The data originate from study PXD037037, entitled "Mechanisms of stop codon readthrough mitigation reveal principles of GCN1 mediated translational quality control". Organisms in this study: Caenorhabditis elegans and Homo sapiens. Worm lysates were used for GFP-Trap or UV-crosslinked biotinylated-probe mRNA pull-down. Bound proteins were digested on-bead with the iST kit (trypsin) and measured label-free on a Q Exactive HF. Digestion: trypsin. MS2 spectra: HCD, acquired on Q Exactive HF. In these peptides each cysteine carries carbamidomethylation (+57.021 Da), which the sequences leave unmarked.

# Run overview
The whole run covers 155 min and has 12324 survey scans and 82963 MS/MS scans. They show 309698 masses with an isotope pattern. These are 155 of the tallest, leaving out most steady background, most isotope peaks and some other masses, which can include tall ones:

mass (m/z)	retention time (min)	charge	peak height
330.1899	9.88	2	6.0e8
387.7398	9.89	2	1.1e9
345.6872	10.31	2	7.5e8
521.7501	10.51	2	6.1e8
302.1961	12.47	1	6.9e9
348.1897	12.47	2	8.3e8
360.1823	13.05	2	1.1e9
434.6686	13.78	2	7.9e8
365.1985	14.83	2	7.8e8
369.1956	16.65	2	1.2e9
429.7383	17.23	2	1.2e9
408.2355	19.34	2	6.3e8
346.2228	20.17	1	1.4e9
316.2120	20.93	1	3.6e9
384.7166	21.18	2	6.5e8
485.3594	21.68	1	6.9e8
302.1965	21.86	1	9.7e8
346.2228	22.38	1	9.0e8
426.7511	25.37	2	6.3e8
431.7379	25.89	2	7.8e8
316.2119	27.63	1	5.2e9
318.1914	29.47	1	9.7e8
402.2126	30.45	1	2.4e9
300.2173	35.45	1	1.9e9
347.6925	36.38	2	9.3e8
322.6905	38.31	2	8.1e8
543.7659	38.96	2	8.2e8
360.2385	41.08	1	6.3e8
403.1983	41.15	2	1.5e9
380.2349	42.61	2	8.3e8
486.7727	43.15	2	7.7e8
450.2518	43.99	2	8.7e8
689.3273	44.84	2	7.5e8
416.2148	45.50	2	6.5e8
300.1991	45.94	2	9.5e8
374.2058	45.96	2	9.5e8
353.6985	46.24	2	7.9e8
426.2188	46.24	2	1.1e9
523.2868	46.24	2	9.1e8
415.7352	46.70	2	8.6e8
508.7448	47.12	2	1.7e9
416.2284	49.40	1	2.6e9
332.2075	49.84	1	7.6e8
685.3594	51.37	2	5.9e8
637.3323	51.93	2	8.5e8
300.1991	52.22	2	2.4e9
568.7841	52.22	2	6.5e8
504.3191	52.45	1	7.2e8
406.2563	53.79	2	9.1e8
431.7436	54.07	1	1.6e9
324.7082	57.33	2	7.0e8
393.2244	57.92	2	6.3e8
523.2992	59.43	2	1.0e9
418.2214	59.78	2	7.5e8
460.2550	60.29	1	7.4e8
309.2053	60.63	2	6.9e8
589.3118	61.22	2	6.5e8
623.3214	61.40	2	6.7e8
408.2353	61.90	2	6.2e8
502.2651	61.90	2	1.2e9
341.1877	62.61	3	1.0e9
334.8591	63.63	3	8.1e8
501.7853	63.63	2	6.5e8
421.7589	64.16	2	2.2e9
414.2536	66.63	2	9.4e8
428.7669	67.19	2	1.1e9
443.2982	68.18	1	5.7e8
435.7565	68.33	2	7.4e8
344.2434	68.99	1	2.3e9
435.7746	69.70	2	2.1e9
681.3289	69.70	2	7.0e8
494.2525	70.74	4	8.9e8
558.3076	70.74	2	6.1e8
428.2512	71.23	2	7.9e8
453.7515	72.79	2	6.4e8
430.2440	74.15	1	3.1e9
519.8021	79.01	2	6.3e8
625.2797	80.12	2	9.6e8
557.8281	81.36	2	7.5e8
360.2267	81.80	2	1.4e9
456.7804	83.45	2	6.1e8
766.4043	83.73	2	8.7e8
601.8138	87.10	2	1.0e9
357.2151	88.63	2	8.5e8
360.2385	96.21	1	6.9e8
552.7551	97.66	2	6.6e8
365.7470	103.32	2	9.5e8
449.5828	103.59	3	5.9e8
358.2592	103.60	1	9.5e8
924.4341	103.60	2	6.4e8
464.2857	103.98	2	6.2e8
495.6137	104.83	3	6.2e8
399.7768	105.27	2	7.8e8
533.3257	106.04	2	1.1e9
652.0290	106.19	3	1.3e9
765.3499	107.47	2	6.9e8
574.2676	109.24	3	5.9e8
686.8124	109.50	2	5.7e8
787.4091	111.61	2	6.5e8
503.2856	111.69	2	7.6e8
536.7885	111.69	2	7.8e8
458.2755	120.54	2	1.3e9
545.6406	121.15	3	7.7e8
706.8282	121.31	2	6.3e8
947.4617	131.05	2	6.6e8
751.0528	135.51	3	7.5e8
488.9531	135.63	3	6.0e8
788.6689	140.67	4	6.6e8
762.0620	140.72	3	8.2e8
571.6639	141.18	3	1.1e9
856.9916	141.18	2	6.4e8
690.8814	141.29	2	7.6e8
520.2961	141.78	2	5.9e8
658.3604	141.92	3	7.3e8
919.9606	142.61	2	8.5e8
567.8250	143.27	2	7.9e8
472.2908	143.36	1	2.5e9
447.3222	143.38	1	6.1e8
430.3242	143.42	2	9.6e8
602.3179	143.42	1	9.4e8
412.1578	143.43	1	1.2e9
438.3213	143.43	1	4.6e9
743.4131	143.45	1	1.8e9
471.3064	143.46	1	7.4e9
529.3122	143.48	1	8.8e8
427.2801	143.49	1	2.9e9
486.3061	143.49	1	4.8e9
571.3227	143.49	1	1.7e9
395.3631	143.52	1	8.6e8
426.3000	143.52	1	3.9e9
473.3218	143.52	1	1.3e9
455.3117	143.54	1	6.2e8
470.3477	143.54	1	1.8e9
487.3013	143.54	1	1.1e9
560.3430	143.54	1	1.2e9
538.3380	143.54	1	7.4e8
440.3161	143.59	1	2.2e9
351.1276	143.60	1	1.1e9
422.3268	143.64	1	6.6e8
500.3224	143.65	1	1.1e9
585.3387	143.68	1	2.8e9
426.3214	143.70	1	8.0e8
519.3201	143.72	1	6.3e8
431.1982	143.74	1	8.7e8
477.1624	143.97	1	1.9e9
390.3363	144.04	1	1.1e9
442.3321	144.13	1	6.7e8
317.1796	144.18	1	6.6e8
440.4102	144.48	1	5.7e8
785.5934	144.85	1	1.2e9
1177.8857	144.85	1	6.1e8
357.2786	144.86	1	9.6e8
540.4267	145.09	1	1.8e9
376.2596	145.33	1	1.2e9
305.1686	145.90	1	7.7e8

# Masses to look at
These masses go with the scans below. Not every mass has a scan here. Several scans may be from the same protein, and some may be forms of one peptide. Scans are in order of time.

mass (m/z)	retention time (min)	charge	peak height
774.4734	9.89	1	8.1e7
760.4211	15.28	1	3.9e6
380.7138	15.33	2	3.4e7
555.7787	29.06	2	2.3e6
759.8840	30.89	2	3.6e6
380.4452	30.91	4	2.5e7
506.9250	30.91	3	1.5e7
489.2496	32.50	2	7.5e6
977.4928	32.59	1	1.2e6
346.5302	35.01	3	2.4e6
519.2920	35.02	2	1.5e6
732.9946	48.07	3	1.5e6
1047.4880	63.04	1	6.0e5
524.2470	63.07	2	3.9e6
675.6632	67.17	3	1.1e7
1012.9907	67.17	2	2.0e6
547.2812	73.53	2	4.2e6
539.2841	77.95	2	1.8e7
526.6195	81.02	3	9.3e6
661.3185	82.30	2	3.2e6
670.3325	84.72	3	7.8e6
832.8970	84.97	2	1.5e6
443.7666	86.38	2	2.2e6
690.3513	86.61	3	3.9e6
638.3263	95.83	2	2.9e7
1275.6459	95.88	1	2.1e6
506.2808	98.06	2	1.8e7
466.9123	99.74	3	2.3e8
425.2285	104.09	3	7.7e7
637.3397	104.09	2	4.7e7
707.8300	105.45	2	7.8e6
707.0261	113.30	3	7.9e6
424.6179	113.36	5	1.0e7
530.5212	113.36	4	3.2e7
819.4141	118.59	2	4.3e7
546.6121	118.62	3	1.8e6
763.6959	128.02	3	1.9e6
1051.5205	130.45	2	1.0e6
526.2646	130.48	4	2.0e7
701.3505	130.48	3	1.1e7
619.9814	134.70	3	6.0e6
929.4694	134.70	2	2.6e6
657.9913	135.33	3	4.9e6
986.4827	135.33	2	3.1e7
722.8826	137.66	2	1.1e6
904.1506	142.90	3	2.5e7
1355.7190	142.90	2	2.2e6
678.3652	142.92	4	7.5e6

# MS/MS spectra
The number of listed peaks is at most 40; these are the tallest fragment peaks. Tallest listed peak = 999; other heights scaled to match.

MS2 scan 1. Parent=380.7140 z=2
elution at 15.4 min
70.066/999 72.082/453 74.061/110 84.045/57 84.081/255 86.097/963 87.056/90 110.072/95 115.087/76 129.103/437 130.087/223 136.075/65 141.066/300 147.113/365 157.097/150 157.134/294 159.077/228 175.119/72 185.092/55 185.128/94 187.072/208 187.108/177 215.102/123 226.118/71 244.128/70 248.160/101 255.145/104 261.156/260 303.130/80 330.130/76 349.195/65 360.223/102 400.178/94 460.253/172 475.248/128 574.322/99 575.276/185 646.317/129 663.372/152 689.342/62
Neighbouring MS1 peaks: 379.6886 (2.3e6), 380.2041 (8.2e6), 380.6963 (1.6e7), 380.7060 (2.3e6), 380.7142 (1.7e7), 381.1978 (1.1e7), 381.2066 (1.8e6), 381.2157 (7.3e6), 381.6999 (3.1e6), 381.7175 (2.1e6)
First choice: PSTNLTK
How sure: 95%
From: GST N-terminal domain-containing protein (faxc-1, Q9NA74)
Assignments:
immonium P 70.066
immonium T 74.061
immonium K-17 84.081
immonium L/I 86.097
immonium N 87.056
y1-18 129.103
y1-17 130.087
y1 147.113
a2 157.097
b2 185.092
y2 248.160
int. STN 303.130
b4 400.178
y6 663.372

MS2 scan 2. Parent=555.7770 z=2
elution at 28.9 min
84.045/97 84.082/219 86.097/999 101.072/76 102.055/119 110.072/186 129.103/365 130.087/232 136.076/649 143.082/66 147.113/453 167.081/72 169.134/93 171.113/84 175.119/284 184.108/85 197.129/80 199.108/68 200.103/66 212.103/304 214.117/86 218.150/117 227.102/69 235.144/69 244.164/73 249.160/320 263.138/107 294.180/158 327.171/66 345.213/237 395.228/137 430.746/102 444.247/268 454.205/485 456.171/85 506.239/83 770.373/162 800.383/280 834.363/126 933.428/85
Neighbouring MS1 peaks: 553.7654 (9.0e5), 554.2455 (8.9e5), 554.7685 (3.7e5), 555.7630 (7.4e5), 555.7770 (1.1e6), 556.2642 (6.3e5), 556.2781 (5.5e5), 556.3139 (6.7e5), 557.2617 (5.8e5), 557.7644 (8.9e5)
First choice: VPNPNEDPTK
How sure: 80%
From: Arrestin C-terminal-like domain-containing protein (arrd-18, Q9GYT5), if the peptide is right
Assignments:
immonium E-18 84.045
immonium K-17 84.082
immonium E 102.055
y1-18 129.103
y1-17 130.087
y1 147.113
a2 169.134
b2 197.129
y3 345.213
y9^2+ 506.239
y7 800.383

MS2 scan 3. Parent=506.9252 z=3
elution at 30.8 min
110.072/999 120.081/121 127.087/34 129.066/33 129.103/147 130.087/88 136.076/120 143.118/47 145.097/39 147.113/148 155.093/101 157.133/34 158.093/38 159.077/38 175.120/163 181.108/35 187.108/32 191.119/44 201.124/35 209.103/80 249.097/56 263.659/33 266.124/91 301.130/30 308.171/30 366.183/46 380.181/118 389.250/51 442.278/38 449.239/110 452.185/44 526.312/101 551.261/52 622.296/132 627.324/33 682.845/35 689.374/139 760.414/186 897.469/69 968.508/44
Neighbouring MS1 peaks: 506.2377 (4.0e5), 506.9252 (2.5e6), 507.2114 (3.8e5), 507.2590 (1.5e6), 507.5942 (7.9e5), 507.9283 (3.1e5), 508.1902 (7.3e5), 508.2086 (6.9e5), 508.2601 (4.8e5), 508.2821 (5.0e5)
First choice: HQADVAHAYHTLR
How sure: 99%
From: legumain (lgmn-1, G5EBF4)
Assignments:
immonium H 110.072
immonium Y 136.076
y1-17 158.093
y1 175.120
int. AH-28 181.108
int. AH 209.103
b2-17 249.097
y4^2+ 263.659
b2 266.124
int. YH 301.130
int. VAH 308.171
b7^2+ 380.181
y3 389.250
y7^2+ 449.239
b4 452.185
y4 526.312
b5 551.261
b6 622.296
y11^2+ 627.324
y12-17^2+ 682.845
y5 689.374
y6 760.414
y7 897.469
y8 968.508

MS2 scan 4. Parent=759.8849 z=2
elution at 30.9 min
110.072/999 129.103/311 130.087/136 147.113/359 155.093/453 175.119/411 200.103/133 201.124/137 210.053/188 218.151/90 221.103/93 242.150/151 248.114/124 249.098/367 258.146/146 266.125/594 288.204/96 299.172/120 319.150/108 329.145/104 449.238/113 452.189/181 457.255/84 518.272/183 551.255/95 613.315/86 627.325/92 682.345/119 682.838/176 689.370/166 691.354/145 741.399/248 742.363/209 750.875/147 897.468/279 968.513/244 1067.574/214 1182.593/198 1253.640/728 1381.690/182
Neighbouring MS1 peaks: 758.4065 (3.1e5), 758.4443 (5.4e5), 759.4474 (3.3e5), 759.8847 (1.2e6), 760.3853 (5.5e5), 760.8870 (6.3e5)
The same neutral mass as scan 3, at another charge and at about the same time. Shared peaks include that scan's b4, b5, y1, y5, y7, y7^2+, y8 and y11^2+.
First choice: HQADVAHAYHTLR
How sure: 99%
From: legumain (lgmn-1, G5EBF4)
Assignments:
immonium H 110.072
y1 175.119
int. QA 200.103
b2-18 248.114
b2-17 249.098
b2 266.125
y2 288.204
b3-18 319.150
y7^2+ 449.238
b4 452.189
b5 551.255
y11^2+ 627.325
y12-18^2+ 682.345
y12-17^2+ 682.838
y5 689.370
y12^2+ 691.354
p-18^2+ 750.875
y7 897.468
y8 968.513
y9 1067.574
y10 1182.593
y11 1253.640
y12 1381.690

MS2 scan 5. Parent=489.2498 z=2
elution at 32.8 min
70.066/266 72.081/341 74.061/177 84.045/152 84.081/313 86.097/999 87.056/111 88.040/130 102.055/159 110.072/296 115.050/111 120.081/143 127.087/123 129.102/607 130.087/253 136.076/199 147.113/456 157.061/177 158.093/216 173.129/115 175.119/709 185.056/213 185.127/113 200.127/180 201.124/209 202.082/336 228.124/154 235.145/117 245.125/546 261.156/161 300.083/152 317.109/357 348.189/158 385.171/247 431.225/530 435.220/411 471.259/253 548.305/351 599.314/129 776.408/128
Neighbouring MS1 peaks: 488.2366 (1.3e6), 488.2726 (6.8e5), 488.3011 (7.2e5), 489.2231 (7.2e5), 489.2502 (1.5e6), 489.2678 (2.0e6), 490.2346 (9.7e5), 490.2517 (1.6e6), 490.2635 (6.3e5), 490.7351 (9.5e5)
First choice: SNDLLSSNK
How sure: 99%
From: legumain (lgmn-1, G5EBF4)
Assignments:
immonium K-17 84.081
immonium L/I 86.097
immonium N 87.056
immonium D 88.040
y1-18 129.102
y1-17 130.087
y1 147.113
b2-17 185.056
b2 202.082
y2 261.156
b3-17 300.083
b3 317.109
y3 348.189
y4 435.220
y5 548.305
y7 776.408

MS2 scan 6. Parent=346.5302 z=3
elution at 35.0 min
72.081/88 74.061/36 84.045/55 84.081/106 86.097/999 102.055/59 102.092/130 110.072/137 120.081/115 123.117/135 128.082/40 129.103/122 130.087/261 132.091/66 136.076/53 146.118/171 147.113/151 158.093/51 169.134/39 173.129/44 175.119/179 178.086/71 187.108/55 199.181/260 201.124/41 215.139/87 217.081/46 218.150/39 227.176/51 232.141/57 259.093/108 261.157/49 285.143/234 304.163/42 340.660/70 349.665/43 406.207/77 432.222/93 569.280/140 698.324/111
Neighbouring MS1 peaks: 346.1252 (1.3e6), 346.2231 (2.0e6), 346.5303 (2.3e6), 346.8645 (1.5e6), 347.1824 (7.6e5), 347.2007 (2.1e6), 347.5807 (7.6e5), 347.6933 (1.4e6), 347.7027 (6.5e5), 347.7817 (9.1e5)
First choice: LLLEHQER
How sure: 99%
From: Lebercilin domain-containing protein (CELE_F18H3.4, Q19580)
Assignments:
immonium E-18 84.045
immonium L/I 86.097
immonium E 102.055
immonium H 110.072
y1-17 158.093
y1 175.119
a2 199.181
b2 227.176
y4^2+ 285.143
y2 304.163
y5-18^2+ 340.660
y5^2+ 349.665
y6^2+ 406.207
y3 432.222
y4 569.280
y5 698.324

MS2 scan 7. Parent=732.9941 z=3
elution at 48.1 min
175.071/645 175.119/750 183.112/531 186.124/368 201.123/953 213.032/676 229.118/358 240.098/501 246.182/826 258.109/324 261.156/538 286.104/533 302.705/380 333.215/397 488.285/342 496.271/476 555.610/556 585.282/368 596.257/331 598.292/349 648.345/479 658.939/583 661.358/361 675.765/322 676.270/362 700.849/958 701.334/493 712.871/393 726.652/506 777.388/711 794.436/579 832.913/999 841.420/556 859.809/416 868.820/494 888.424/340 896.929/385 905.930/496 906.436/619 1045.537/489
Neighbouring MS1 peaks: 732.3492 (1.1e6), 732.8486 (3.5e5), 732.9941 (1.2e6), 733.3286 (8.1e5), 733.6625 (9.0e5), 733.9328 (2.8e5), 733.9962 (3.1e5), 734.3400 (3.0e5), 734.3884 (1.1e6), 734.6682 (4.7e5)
First choice: none found

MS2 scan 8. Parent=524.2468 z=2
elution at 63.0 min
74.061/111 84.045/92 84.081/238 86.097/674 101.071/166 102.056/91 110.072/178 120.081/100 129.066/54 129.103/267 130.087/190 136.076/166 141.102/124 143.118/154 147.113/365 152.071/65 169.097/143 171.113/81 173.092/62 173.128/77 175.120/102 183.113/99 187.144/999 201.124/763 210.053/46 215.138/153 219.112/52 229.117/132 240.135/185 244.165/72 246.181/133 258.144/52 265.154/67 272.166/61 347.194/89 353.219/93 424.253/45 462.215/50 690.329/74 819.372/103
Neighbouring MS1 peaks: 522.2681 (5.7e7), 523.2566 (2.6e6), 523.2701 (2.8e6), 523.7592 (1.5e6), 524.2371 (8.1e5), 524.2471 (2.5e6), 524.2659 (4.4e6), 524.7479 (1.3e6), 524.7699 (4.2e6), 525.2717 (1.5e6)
First choice: DLEDLDAEK
How sure: 99%
From: Large ribosomal subunit protein mL54 (mrpl-54, O17839)
Assignments:
immonium E-18 84.045
immonium K-17 84.081
immonium L/I 86.097
immonium E 102.056
y1-18 129.103
y1-17 130.087
y1 147.113
a2 201.124
b2 229.117
y2-18 258.144
y3 347.194
y4 462.215
y6 690.329
y7 819.372

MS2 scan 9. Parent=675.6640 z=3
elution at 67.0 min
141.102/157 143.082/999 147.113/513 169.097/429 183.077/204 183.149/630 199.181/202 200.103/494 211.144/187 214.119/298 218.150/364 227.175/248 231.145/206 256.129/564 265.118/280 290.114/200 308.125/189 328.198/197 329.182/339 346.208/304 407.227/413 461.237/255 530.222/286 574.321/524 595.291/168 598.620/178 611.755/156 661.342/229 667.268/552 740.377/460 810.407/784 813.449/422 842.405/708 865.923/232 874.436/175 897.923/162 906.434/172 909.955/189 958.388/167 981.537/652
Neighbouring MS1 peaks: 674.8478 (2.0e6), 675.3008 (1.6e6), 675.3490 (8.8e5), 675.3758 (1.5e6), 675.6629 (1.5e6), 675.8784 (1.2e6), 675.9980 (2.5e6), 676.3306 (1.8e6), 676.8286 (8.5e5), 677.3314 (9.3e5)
First choice: AAAQGM[Oxidation]GTFSREEVLDQAK
How sure: 99%
From: GST N-terminal domain-containing protein (faxc-1, Q9NA74)
Assignments:
b2 143.082
y1 147.113
b3 214.119
y2 218.150
y3-18 328.198
y3-17 329.182
y3 346.208
y4 461.237
y5 574.321
y11^2+ 661.342
y13^2+ 740.377
y15-64^2+ 810.407
y15^2+ 842.405
y16-64^2+ 874.436
y16-17^2+ 897.923
y16^2+ 906.434

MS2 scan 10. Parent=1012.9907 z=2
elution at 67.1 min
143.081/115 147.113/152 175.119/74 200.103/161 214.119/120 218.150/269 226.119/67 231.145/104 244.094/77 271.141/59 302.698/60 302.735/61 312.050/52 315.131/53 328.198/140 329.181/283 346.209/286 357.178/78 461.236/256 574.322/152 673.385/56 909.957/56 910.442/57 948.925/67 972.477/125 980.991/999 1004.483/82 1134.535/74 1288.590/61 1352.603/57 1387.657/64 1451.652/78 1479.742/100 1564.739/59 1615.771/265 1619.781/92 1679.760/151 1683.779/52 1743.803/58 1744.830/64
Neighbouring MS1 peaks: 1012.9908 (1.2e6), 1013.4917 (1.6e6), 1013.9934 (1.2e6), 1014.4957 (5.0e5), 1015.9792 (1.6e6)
The same neutral mass as scan 9, at another charge and at about the same time. The peaks in common include scan 9's b2, b3, y1, y2, y3, y4 and y5.
First choice: AAAQGM[Oxidation]GTFSREEVLDQAK
How sure: 99%
From: GST N-terminal domain-containing protein (faxc-1, Q9NA74)
Assignments:
b2 143.081
y1 147.113
int. AQ 200.103
b3 214.119
y2 218.150
int. DQ 244.094
int. AAQ 271.141
int. DQA 315.131
y3-18 328.198
y3-17 329.181
y3 346.209
int. LDQ 357.178
y4 461.236
y5 574.322
y6 673.385
p-64^2+ 980.991
p-17^2+ 1004.483
b13-64 1288.590
b13 1352.603
b14-64 1387.657
b14 1451.652
y13 1479.742
b15 1564.739
b16-64 1615.771
b16 1679.760
y15 1683.779

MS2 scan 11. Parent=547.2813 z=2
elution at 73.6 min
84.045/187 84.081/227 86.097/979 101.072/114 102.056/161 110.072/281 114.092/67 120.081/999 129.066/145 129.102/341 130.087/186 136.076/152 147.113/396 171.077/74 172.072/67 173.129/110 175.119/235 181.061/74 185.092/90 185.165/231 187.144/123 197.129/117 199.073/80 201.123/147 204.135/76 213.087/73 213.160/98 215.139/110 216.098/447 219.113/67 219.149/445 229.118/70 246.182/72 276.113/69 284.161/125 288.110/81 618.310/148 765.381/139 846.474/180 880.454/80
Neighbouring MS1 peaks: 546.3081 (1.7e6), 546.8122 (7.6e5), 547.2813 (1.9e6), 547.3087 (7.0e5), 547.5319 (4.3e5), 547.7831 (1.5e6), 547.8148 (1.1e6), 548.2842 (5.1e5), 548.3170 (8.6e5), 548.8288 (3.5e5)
First choice: TNLFEENVK
How sure: 99%
From: RNA-splicing ligase RtcB homolog (rtcb-1, P90838)
Assignments:
immonium E-18 84.045
immonium K-17 84.081
immonium L/I 86.097
immonium E 102.056
immonium F 120.081
y1-18 129.102
y1-17 130.087
y1 147.113
b2-17 199.073
b2 216.098
y2 246.182
y5 618.310
y6 765.381

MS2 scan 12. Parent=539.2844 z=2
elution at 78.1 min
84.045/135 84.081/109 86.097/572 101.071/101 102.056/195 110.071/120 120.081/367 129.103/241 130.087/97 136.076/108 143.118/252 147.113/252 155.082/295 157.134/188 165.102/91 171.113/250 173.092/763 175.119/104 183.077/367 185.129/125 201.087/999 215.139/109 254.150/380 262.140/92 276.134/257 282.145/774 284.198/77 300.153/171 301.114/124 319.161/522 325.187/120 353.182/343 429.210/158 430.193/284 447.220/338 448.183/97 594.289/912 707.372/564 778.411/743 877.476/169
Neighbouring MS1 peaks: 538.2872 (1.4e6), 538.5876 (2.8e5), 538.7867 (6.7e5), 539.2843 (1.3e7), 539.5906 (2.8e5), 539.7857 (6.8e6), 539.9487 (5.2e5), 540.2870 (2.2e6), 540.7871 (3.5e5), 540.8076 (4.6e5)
First choice: EAVALFQGDK
How sure: 99%
From: legumain (lgmn-1, G5EBF4)
Assignments:
immonium E-18 84.045
immonium K-17 84.081
immonium L/I 86.097
immonium Q 101.071
a1 102.056
immonium F 120.081
y1-18 129.103
y1-17 130.087
int. AV-28 143.118
y1 147.113
int. AL-28 157.134
int. AV 171.113
a2 173.092
b2-18 183.077
int. AL 185.129
b2 201.087
y2 262.140
int. FQ 276.134
b3-18 282.145
int. VAL 284.198
b3 300.153
int. QGD 301.114
y3 319.161
b4-18 353.182
y4-18 429.210
y4-17 430.193
y4 447.220
int. FQGD 448.183
y5 594.289
y6 707.372
y7 778.411
y8 877.476

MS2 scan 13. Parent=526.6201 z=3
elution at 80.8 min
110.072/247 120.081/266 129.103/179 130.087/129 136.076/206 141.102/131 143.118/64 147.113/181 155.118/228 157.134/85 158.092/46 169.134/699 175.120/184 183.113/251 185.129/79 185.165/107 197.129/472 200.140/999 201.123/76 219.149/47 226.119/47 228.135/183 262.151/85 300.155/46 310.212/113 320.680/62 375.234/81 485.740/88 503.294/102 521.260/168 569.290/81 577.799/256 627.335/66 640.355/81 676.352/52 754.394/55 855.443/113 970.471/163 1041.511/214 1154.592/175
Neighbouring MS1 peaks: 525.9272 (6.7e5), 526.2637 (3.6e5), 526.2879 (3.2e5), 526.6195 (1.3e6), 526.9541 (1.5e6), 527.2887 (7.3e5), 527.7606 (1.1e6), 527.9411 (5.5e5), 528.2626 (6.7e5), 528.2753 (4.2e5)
First choice: NIPVLADTNHQISR
How sure: 99%
From: Peroxiredoxin prdx-2 (prdx-2, A0A0K3AUJ9)
Assignments:
immonium H 110.072
int. LA-28 157.134
y1-17 158.092
int. PV-28 169.134
y1 175.120
int. IS-18 183.113
int. LA 185.129
int. PV 197.129
a2 200.140
int. IS 201.123
b2 228.135
y2 262.151
int. LAD 300.155
int. IPV 310.212
y5^2+ 320.680
y3 375.234
y8^2+ 485.740
y4 503.294
y9^2+ 521.260
y10-17^2+ 569.290
y10^2+ 577.799
y11^2+ 627.335
y5 640.355
y6 754.394
y7 855.443
y8 970.471
y9 1041.511
y10 1154.592

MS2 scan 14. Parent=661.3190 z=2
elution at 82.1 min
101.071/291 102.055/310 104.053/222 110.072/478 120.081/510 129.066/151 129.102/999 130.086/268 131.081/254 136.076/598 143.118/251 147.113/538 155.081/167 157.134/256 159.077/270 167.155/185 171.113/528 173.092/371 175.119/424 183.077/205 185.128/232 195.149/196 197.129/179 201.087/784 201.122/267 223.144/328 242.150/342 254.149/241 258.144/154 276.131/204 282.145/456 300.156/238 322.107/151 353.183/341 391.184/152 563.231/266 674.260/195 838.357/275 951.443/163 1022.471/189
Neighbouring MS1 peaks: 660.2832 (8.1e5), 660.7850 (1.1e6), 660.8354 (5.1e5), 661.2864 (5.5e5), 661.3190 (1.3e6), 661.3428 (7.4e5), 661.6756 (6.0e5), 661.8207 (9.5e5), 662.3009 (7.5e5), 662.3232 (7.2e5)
Against scan 12, the neutral mass is about 244.07 Da heavier. The peaks in common include scan 12's b2 and b3. Shifted by that mass: that scan's y1 to 391.184 (y3 here), y3 to 563.231 (y5 here), y5 to 838.357 (y7 here), y6 to 951.443 (y8 here), y7 to 1022.471 (y9 here).
First choice: EAVALFQGDKED
How sure: 99%
From: legumain (lgmn-1, G5EBF4)
Assignments:
immonium Q 101.071
a1 102.055
immonium F 120.081
a2 173.092
b2-18 183.077
b2 201.087
int. AVA 242.150
b3-18 282.145
b3 300.156
b4-18 353.183
y3 391.184
y5 563.231
y6-17 674.260
y7 838.357
y8 951.443
y9 1022.471

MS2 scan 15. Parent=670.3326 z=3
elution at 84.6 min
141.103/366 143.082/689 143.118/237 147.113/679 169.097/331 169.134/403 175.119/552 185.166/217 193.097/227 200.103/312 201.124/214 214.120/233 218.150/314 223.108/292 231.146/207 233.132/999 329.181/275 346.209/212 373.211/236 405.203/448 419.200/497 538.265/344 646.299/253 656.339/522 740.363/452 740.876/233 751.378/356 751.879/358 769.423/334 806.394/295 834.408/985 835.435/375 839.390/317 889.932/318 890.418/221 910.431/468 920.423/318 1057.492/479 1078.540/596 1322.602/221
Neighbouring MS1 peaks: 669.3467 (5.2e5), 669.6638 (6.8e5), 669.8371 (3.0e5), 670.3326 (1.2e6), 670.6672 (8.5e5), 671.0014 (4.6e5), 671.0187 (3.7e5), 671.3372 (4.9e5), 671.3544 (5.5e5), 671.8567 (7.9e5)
Relative to scan 10, the neutral mass is about 15.99 Da lighter. The peaks in common include that scan's b2, b3, y1, y2 and y3.
First choice: AAAQGMGTFSREEVLDQAK
How sure: 90%
From: GST N-terminal domain-containing protein (faxc-1, Q9NA74)
Assignments:
b2 143.082
y1 147.113
y2-17 201.124
b3 214.120
y2 218.150
y3-17 329.181
y3 346.209
y15^2+ 834.408
y16-17^2+ 889.932
Probably mixed in: KTEM[Oxidation]PPHLFAVSDEAYR (3+, m/z 669.66): y1 175.119, y4 538.265, y7 839.390, y8 910.431, y9 1057.492

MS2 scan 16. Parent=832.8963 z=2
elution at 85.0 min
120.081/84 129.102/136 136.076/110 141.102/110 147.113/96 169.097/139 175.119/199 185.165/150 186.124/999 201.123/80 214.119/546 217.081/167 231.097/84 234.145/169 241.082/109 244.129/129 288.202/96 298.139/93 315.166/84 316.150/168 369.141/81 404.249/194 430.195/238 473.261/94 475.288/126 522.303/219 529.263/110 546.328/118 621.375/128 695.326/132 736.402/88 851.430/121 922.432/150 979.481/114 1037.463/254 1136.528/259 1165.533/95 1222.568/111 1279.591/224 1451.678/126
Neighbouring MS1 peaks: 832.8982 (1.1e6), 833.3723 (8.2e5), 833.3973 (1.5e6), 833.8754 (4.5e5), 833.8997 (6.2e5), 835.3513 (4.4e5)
First choice: NVTDVVDTCDAAGISK
How sure: 99%
From: RNA-splicing ligase RtcB homolog (rtcb-1, P90838)
Assignments:
y1-18 129.102
y1 147.113
a2 186.124
int. VT 201.123
b2 214.119
int. TD 217.081
y2 234.145
b3-17 298.139
b3 315.166
int. VTD 316.150
y4 404.249
b4 430.195
y5 475.288
b5 529.263
y6 546.328
y9 922.432
y10 1037.463
y11 1136.528
y14 1451.678

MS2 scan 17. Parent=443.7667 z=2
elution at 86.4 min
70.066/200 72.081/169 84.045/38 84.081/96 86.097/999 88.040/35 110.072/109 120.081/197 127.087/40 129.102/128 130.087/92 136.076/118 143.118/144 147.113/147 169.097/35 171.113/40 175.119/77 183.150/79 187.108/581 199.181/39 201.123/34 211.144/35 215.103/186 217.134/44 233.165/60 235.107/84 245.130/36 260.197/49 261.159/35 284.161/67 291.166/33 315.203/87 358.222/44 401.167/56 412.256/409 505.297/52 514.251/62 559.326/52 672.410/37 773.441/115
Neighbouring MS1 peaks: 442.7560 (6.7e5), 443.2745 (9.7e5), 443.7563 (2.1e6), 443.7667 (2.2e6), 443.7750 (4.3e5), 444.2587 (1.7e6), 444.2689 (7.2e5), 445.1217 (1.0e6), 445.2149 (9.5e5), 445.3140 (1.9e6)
First choice: LDGVELIK
How sure: 70%
From: EF-hand domain-containing protein (CELE_F55A11.1, Q20796), if the peptide is right
Assignments:
immonium V 72.081
immonium E-18 84.045
immonium K-17 84.081
immonium L/I 86.097
immonium D 88.040
y1-18 129.102
y1-17 130.087
y1 147.113
a2 201.123
y2 260.197
int. DGVE 401.167
b5 514.251
y7 773.441

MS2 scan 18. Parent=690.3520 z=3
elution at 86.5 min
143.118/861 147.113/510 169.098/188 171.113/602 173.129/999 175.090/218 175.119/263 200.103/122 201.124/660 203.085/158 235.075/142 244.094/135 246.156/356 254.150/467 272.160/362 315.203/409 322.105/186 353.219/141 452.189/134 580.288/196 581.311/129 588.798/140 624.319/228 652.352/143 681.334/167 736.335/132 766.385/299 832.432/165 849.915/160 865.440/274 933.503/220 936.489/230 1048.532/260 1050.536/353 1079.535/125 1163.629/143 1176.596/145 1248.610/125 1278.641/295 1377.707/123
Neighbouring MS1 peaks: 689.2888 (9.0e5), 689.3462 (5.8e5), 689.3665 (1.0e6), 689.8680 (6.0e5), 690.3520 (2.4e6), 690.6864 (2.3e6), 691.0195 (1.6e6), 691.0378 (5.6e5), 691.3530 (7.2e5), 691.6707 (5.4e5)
First choice: AVTVSSM[Oxidation]VDLNAVNAHEPAK
How sure: 99%
From: Arrestin C-terminal-like domain-containing protein (arrd-14, O17983)
Assignments:
a2 143.118
y1 147.113
int. PA 169.098
b2 171.113
y2-17 201.124
int. SM[Oxidation] 235.075
b3-18 254.150
b3 272.160
y3 315.203
int. SSM[Oxidation] 322.105
b4-18 353.219
int. NAHE 452.189
y5 581.311
y6 652.352
y7 766.385
y16^2+ 849.915
y9 936.489
y10 1050.536
y11 1163.629
y12 1278.641
y13 1377.707

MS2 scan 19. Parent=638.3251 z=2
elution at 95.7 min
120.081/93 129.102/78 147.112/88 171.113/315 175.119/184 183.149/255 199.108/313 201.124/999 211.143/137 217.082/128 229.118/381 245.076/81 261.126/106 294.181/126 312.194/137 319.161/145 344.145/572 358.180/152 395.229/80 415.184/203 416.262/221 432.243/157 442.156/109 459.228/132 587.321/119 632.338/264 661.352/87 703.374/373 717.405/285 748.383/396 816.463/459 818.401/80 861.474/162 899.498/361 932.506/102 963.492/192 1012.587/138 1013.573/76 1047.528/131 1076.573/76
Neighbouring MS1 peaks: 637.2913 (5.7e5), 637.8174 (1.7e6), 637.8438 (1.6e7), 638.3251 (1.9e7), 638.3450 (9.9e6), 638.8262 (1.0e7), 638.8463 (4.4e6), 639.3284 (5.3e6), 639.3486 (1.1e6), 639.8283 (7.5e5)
First choice: DLDAISTQLGDK
How sure: 99%
From: GST N-terminal domain-containing protein (faxc-1, Q9NA74)
Assignments:
y1-18 129.102
y1 147.112
int. LG 171.113
a2 201.124
b2 229.118
y3 319.161
b3 344.145
b4 415.184
y4 432.243
y6 661.352
y7 748.383
y8 861.474
y9 932.506
y10 1047.528

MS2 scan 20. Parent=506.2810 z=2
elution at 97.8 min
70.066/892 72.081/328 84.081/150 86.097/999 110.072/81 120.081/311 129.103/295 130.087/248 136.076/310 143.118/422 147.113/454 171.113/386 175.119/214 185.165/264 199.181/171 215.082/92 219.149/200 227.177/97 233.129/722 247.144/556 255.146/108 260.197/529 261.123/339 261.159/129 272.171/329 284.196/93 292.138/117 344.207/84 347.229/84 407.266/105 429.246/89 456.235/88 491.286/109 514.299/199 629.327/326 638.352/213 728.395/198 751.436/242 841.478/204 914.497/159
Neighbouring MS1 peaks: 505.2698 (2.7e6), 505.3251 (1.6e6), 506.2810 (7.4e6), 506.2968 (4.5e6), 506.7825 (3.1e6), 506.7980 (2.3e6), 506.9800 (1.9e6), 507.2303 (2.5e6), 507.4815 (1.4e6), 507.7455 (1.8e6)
First choice: PYLFGSSIK
How sure: 99%
From: GST N-terminal domain-containing protein (faxc-1, Q9NA74)
Assignments:
immonium P 70.066
immonium K-17 84.081
immonium L/I 86.097
immonium F 120.081
y1-18 129.103
y1-17 130.087
immonium Y 136.076
y1 147.113
a2 233.129
y2 260.197
b2 261.123
int. LF 261.159
y3 347.229
y5 491.286
y6 638.352
y7 751.436
y8 914.497

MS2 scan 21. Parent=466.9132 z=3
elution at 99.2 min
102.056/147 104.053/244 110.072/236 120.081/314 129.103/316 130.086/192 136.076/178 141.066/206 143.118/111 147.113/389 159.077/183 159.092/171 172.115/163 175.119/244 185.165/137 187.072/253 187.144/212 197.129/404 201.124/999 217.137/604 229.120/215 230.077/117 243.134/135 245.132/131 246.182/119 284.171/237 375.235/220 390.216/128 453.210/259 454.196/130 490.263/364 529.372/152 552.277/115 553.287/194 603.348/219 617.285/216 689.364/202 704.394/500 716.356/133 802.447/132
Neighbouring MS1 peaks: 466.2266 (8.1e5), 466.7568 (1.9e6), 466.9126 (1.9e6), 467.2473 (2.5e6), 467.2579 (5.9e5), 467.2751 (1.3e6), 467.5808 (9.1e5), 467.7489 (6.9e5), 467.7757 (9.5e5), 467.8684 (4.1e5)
First choice: QLNDVLVWM[Oxidation]HK
How sure: 90%
From: legumain (lgmn-1, G5EBF4)
Assignments:
immonium M 104.053
immonium H 110.072
y1-18 129.103
y1-17 130.086
y1 147.113
immonium W 159.092
y2 284.171
b4-18 453.210
b4-17 454.196
b5-18 552.277
y4-64 553.287
y4 617.285
y5 716.356

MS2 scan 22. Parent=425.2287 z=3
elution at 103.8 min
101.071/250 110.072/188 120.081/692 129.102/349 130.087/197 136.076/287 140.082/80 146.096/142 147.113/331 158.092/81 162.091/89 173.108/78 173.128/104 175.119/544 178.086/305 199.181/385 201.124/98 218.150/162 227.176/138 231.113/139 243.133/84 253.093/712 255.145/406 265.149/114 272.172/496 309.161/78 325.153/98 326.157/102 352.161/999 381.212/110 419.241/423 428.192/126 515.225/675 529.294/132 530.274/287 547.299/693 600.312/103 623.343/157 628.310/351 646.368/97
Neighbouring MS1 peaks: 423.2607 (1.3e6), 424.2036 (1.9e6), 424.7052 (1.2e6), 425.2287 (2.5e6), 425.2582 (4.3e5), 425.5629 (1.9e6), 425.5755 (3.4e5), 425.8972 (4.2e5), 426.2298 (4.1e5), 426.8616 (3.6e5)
First choice: DHVYLVQFPR
How sure: 99%
From: GST N-terminal domain-containing protein (faxc-1, Q9NA74)
Assignments:
immonium Q 101.071
immonium H 110.072
immonium F 120.081
immonium Y 136.076
y1-17 158.092
y1 175.119
b2 253.093
y2-17 255.145
y2 272.172
b3 352.161
y3 419.241
b4 515.225
y4-17 530.274
y4 547.299
a5 600.312
b5 628.310
y5 646.368

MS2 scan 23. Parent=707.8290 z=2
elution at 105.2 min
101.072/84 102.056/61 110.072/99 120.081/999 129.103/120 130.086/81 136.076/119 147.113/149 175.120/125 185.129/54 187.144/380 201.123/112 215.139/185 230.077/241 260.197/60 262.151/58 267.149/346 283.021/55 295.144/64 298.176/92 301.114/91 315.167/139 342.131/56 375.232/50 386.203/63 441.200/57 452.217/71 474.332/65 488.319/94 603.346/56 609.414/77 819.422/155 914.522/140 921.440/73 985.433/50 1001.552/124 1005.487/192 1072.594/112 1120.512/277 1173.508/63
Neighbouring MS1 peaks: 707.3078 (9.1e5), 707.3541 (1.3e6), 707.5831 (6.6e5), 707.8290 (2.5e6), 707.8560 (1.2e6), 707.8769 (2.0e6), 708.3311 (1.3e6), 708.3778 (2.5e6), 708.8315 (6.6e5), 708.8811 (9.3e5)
First choice: FFDGESEDLISR
How sure: 99%
From: legumain (lgmn-1, G5EBF4)
Assignments:
immonium E 102.056
immonium F 120.081
y1 175.120
int. IS 201.123
y2 262.151
a2 267.149
b2 295.144
y3 375.232
y4 488.319
y5 603.346
y7 819.422
y9 1005.487
y10 1120.512

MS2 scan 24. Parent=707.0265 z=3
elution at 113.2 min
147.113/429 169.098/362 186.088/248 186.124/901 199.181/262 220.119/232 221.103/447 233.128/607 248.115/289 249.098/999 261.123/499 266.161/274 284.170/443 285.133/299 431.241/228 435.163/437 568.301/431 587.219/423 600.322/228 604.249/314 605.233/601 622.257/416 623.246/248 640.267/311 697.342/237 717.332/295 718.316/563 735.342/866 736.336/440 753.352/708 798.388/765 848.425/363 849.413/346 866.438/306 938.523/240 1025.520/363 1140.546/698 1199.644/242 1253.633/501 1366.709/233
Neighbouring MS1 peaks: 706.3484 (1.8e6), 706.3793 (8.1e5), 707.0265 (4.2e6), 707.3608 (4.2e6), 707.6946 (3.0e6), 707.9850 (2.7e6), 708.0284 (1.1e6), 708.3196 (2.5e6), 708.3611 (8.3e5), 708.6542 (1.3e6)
First choice: QHADSTIIIDNLTEHFHK
How sure: 99%
From: GST N-terminal domain-containing protein (faxc-1, Q9NA74)
Assignments:
y1 147.113
b2-18 248.115
b2-17 249.098
y2-18 266.161
y2 284.170
int. HF 285.133
y3 431.241
b4-17 435.163
y4 568.301
b6-18 622.257
b6-17 623.246
b6 640.267
y5 697.342
b7-18 735.342
b7-17 736.336
b7 753.352
y6 798.388
b8-18 848.425
b8-17 849.413
b8 866.438
y8 1025.520
y9 1140.546
y10 1253.633
y11 1366.709

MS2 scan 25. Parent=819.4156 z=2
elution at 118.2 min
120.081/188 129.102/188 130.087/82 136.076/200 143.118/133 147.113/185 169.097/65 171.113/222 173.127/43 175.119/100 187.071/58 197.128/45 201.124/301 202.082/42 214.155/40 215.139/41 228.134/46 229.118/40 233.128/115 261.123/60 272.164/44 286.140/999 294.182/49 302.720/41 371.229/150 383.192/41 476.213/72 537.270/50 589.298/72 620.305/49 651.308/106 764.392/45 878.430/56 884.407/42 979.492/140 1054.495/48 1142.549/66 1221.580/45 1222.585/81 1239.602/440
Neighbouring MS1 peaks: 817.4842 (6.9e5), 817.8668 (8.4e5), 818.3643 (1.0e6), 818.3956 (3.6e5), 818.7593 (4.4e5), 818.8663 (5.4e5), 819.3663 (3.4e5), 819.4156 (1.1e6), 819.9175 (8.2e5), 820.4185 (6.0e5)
First choice: VADIPYTNINNEFK
How sure: 99%
From: GST N-terminal domain-containing protein (faxc-1, Q9NA74)
Assignments:
immonium F 120.081
y1-18 129.102
y1-17 130.087
immonium Y 136.076
a2 143.118
y1 147.113
b2 171.113
int. AD 187.071
int. DI-28 201.124
int. NI 228.134
int. DI 229.118
int. PY-28 233.128
int. PY 261.123
b3 286.140
y2 294.182
int. PYTN 476.213
y4 537.270
int. PYTNI 589.298
y10^2+ 620.305
y5 651.308
y6 764.392
y7 878.430
y8 979.492
y9 1142.549
y10-18 1221.580
y10-17 1222.585
y10 1239.602

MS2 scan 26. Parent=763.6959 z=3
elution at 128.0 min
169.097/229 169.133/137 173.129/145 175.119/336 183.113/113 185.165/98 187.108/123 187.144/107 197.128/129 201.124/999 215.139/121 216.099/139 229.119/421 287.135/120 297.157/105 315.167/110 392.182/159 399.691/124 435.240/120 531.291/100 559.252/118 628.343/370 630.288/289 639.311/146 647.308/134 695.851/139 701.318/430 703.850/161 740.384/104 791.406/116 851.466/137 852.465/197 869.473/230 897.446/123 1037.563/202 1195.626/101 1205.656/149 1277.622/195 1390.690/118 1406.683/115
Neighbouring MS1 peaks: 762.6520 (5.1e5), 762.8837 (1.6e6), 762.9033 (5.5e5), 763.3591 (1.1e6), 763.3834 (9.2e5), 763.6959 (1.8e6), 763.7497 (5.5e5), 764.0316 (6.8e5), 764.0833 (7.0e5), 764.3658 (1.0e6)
First choice: no peptide assigned

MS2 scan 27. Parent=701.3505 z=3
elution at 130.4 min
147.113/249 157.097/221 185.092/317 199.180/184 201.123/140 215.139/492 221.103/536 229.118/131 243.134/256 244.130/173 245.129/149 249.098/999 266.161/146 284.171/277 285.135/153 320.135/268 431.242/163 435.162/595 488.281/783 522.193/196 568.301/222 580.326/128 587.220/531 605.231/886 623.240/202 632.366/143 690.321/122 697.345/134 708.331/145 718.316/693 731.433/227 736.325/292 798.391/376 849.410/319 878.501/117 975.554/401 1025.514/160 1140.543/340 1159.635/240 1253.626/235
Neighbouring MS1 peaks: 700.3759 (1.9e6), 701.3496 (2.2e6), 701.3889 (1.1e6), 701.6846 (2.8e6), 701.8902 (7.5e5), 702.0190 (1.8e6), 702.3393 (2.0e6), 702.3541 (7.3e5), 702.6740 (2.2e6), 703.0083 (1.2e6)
Against scan 24, this peptide measures about 17.03 Da lighter. Recurring here: that scan's y2, y3, y4, y5, y6, y8, y9 and y10. Shifted by that mass: that scan's b6 to 623.240, b7 to 736.325, b8 to 849.410.
First choice: [Gln->pyro-Glu]-QHADSTIIIDNLTEHFHK
How sure: 99%
From: GST N-terminal domain-containing protein (faxc-1, Q9NA74)
Assignments:
y1 147.113
int. ID-28 201.123
int. TI 215.139
a2 221.103
int. ID 229.118
b2 249.098
y2-18 266.161
y2 284.171
int. HF 285.135
b3 320.135
y3 431.242
b4 435.162
b5 522.193
y4 568.301
b6-18 605.231
b6 623.240
y5 697.345
a7 708.331
b7-18 718.316
b7 736.325
y6 798.391
b8 849.410
y8 1025.514
y9 1140.543
y10 1253.626

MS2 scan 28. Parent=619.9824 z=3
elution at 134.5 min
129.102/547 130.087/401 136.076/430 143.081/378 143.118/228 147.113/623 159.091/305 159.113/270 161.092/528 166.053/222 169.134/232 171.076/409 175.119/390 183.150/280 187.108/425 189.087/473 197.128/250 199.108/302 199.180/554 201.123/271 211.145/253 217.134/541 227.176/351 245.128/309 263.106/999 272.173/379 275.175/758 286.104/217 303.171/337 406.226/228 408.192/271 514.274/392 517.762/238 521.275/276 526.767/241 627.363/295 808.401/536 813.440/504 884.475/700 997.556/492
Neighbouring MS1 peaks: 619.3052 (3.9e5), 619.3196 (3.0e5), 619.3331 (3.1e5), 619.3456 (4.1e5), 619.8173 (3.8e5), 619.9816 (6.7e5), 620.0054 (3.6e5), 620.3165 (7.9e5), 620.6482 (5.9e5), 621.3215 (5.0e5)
First choice: STDSVFSHLAWINQPR
How sure: 99%
From: Peroxiredoxin prdx-2 (prdx-2, A0A0K3AUJ9)
Assignments:
immonium W 159.091
a2 161.092
b2-18 171.076
y1 175.119
b2 189.087
y2 272.173
b3-18 286.104
y4 514.274
y5 627.363
y6 813.440
y7 884.475
y8 997.556

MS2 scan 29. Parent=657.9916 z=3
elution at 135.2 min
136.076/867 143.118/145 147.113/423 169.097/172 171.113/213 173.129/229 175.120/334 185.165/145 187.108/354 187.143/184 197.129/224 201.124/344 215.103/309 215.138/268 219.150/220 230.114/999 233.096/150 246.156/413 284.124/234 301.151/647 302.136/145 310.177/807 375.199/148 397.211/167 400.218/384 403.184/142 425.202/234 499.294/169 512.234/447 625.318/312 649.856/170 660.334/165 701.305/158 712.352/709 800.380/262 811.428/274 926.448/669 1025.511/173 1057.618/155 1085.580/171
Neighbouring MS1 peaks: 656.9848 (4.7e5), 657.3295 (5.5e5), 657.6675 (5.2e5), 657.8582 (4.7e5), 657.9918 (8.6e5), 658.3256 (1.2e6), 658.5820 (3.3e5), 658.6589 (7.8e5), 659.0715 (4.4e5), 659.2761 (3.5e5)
First choice: TQAVVDGEFVDVSLSDYK
How sure: 99%
From: Peroxiredoxin prdx-2 (prdx-2, A0A0K3AUJ9)
Assignments:
immonium Y 136.076
int. AV-28 143.118
y1 147.113
int. VS-18 169.097
int. AV 171.113
int. SL-28 173.129
int. VS 187.108
int. SL 201.124
int. VD 215.103
b2 230.114
b3-17 284.124
b3 301.151
int. DVS 302.136
y2 310.177
y7-18^2+ 397.211
b4 400.218
int. SLSD 403.184
y3 425.202
b5 499.294
y4 512.234
y5 625.318
y6 712.352
b8 800.380
y7 811.428
y8 926.448
y9 1025.511

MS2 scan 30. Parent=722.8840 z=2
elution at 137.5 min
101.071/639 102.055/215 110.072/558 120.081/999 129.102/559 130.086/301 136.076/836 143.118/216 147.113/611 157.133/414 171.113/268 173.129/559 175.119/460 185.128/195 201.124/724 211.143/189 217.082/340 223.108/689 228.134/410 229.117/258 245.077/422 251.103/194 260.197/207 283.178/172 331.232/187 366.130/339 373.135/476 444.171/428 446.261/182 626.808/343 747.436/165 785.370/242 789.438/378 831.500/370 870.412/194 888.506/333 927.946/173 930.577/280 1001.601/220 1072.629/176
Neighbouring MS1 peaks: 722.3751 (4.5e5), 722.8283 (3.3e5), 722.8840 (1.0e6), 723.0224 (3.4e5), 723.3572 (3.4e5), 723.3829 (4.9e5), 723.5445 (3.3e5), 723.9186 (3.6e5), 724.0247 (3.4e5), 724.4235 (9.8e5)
First choice: DEQALVTEIDALK
How sure: 99%
From: Lebercilin domain-containing protein (CELE_F18H3.4, Q19580)
Assignments:
immonium Q 101.071
immonium E 102.055
y1-18 129.102
y1-17 130.086
y1 147.113
a2 217.082
b2 245.077
y2 260.197
y3 331.232
b3 373.135
b4 444.171
y4 446.261
y7 789.438
y8 888.506
y9 1001.601
y10 1072.629

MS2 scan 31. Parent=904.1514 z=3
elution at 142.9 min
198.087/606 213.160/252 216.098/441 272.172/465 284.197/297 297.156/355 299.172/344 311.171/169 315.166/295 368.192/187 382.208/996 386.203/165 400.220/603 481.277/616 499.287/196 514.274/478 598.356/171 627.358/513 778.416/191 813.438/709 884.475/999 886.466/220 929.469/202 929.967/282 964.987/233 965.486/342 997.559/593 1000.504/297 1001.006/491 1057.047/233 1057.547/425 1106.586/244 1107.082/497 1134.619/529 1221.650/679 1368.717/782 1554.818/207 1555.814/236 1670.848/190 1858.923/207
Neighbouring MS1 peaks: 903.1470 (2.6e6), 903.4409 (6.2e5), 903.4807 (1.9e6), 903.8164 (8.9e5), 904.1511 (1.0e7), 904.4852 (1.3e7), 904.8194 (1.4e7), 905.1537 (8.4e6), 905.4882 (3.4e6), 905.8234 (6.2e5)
Against scan 28, this peptide measures about 852.51 Da heavier. Shared peaks include scan 28's y2, y4, y5, y6, y7 and y8.
First choice: AINTVVLAASTDSVFSHLAWINQPR
How sure: 99%
From: Peroxiredoxin prdx-2 (prdx-2, A0A0K3AUJ9)
Assignments:
int. NT-18 198.087
int. VL 213.160
int. NT 216.098
y2 272.172
int. VLA 284.197
int. NTV-18 297.156
b3 299.172
int. NTV 315.166
b4-18 382.208
b4 400.220
b5-18 481.277
b5 499.287
y4 514.274
b6 598.356
y5 627.358
y6 813.438
y7 884.475
y16^2+ 929.469
y16^2+ 13C 929.967
y17^2+ 964.987
y17^2+ 13C 965.486
y8 997.559
y18^2+ 1000.504
y18^2+ 13C 1001.006
y19^2+ 1057.047
y19^2+ 13C 1057.547
y20^2+ 1106.586
y20^2+ 13C 1107.082
y9 1134.619
y10 1221.650
y11 1368.717
y13 1554.818
y13 13C 1555.814

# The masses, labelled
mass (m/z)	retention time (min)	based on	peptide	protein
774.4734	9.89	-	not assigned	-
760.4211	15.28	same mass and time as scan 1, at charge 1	PSTNLTK	faxc-1
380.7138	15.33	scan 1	PSTNLTK	faxc-1
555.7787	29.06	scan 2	VPNPNEDPTK (uncertain)	arrd-18, if the peptide is right
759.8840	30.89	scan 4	HQADVAHAYHTLR	lgmn-1
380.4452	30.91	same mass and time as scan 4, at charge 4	HQADVAHAYHTLR	lgmn-1
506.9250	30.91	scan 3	HQADVAHAYHTLR	lgmn-1
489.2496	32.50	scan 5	SNDLLSSNK	lgmn-1
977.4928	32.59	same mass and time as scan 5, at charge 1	SNDLLSSNK	lgmn-1
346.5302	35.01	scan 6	LLLEHQER	Lebercilin domain-containing protein (Q19580)
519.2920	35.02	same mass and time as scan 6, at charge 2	LLLEHQER	Lebercilin domain-containing protein (Q19580)
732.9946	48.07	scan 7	not assigned	-
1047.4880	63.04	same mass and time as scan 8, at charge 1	DLEDLDAEK	mrpl-54
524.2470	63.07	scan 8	DLEDLDAEK	mrpl-54
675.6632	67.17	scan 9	AAAQGM[Oxidation]GTFSREEVLDQAK	faxc-1
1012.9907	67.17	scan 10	AAAQGM[Oxidation]GTFSREEVLDQAK	faxc-1
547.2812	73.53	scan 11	TNLFEENVK	rtcb-1
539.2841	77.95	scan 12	EAVALFQGDK	lgmn-1
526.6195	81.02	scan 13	NIPVLADTNHQISR	prdx-2
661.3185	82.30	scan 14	EAVALFQGDKED	lgmn-1
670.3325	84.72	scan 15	AAAQGMGTFSREEVLDQAK	faxc-1
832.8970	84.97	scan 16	NVTDVVDTCDAAGISK	rtcb-1
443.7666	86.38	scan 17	LDGVELIK (uncertain)	EF-hand domain-containing protein (Q20796), if the peptide is right
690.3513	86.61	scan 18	AVTVSSM[Oxidation]VDLNAVNAHEPAK	arrd-14
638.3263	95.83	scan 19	DLDAISTQLGDK	faxc-1
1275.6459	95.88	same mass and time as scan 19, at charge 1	DLDAISTQLGDK	faxc-1
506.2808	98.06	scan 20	PYLFGSSIK	faxc-1
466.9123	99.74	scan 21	QLNDVLVWM[Oxidation]HK	lgmn-1
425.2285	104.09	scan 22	DHVYLVQFPR	faxc-1
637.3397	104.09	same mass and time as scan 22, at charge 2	DHVYLVQFPR	faxc-1
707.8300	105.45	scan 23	FFDGESEDLISR	lgmn-1
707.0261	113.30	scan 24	QHADSTIIIDNLTEHFHK	faxc-1
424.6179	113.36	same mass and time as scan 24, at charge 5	QHADSTIIIDNLTEHFHK	faxc-1
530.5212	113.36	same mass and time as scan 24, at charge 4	QHADSTIIIDNLTEHFHK	faxc-1
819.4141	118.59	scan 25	VADIPYTNINNEFK	faxc-1
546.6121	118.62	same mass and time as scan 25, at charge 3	VADIPYTNINNEFK	faxc-1
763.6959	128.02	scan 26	not assigned	-
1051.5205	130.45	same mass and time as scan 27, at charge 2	[Gln->pyro-Glu]-QHADSTIIIDNLTEHFHK	faxc-1
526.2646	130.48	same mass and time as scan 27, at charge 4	[Gln->pyro-Glu]-QHADSTIIIDNLTEHFHK	faxc-1
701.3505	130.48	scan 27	[Gln->pyro-Glu]-QHADSTIIIDNLTEHFHK	faxc-1
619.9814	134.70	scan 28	STDSVFSHLAWINQPR	prdx-2
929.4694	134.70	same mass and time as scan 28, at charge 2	STDSVFSHLAWINQPR	prdx-2
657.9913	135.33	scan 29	TQAVVDGEFVDVSLSDYK	prdx-2
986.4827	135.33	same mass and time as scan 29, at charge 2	TQAVVDGEFVDVSLSDYK	prdx-2
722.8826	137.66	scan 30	DEQALVTEIDALK	Lebercilin domain-containing protein (Q19580)
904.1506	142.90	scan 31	AINTVVLAASTDSVFSHLAWINQPR	prdx-2
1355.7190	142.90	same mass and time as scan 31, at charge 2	AINTVVLAASTDSVFSHLAWINQPR	prdx-2
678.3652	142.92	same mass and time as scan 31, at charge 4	AINTVVLAASTDSVFSHLAWINQPR	prdx-2

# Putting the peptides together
- Scans 1, 9, 10, 15, 19, 20, 22, 24, 25 and 27: 7 peptides of GST N-terminal domain-containing protein (faxc-1, Q9NA74). These scans cover residues 2-8, 14-23, 43-56, 73-90, 164-182 and 184-204 of its 269 residues.
- Scans 3, 4, 5, 12, 14, 21 and 23: 6 peptides of legumain (lgmn-1, G5EBF4). These scans cover residues 59-71, 178-188, 293-304, 338-346 and 372-383 of its 462 residues.
- Scans 6 and 30: 2 peptides of Lebercilin domain-containing protein (CELE_F18H3.4, Q19580). These scans cover residues 112-119 and 128-140 of its 459 residues.
- Scans 11 and 16: 2 peptides of RNA-splicing ligase RtcB homolog (rtcb-1, P90838). These scans cover residues 129-137 and 477-492 of its 505 residues.
- Scans 13, 28, 29 and 31: 4 peptides of Peroxiredoxin prdx-2 (prdx-2, A0A0K3AUJ9). These scans cover residues 21-38, 71-95 and 104-117 of its 201 residues.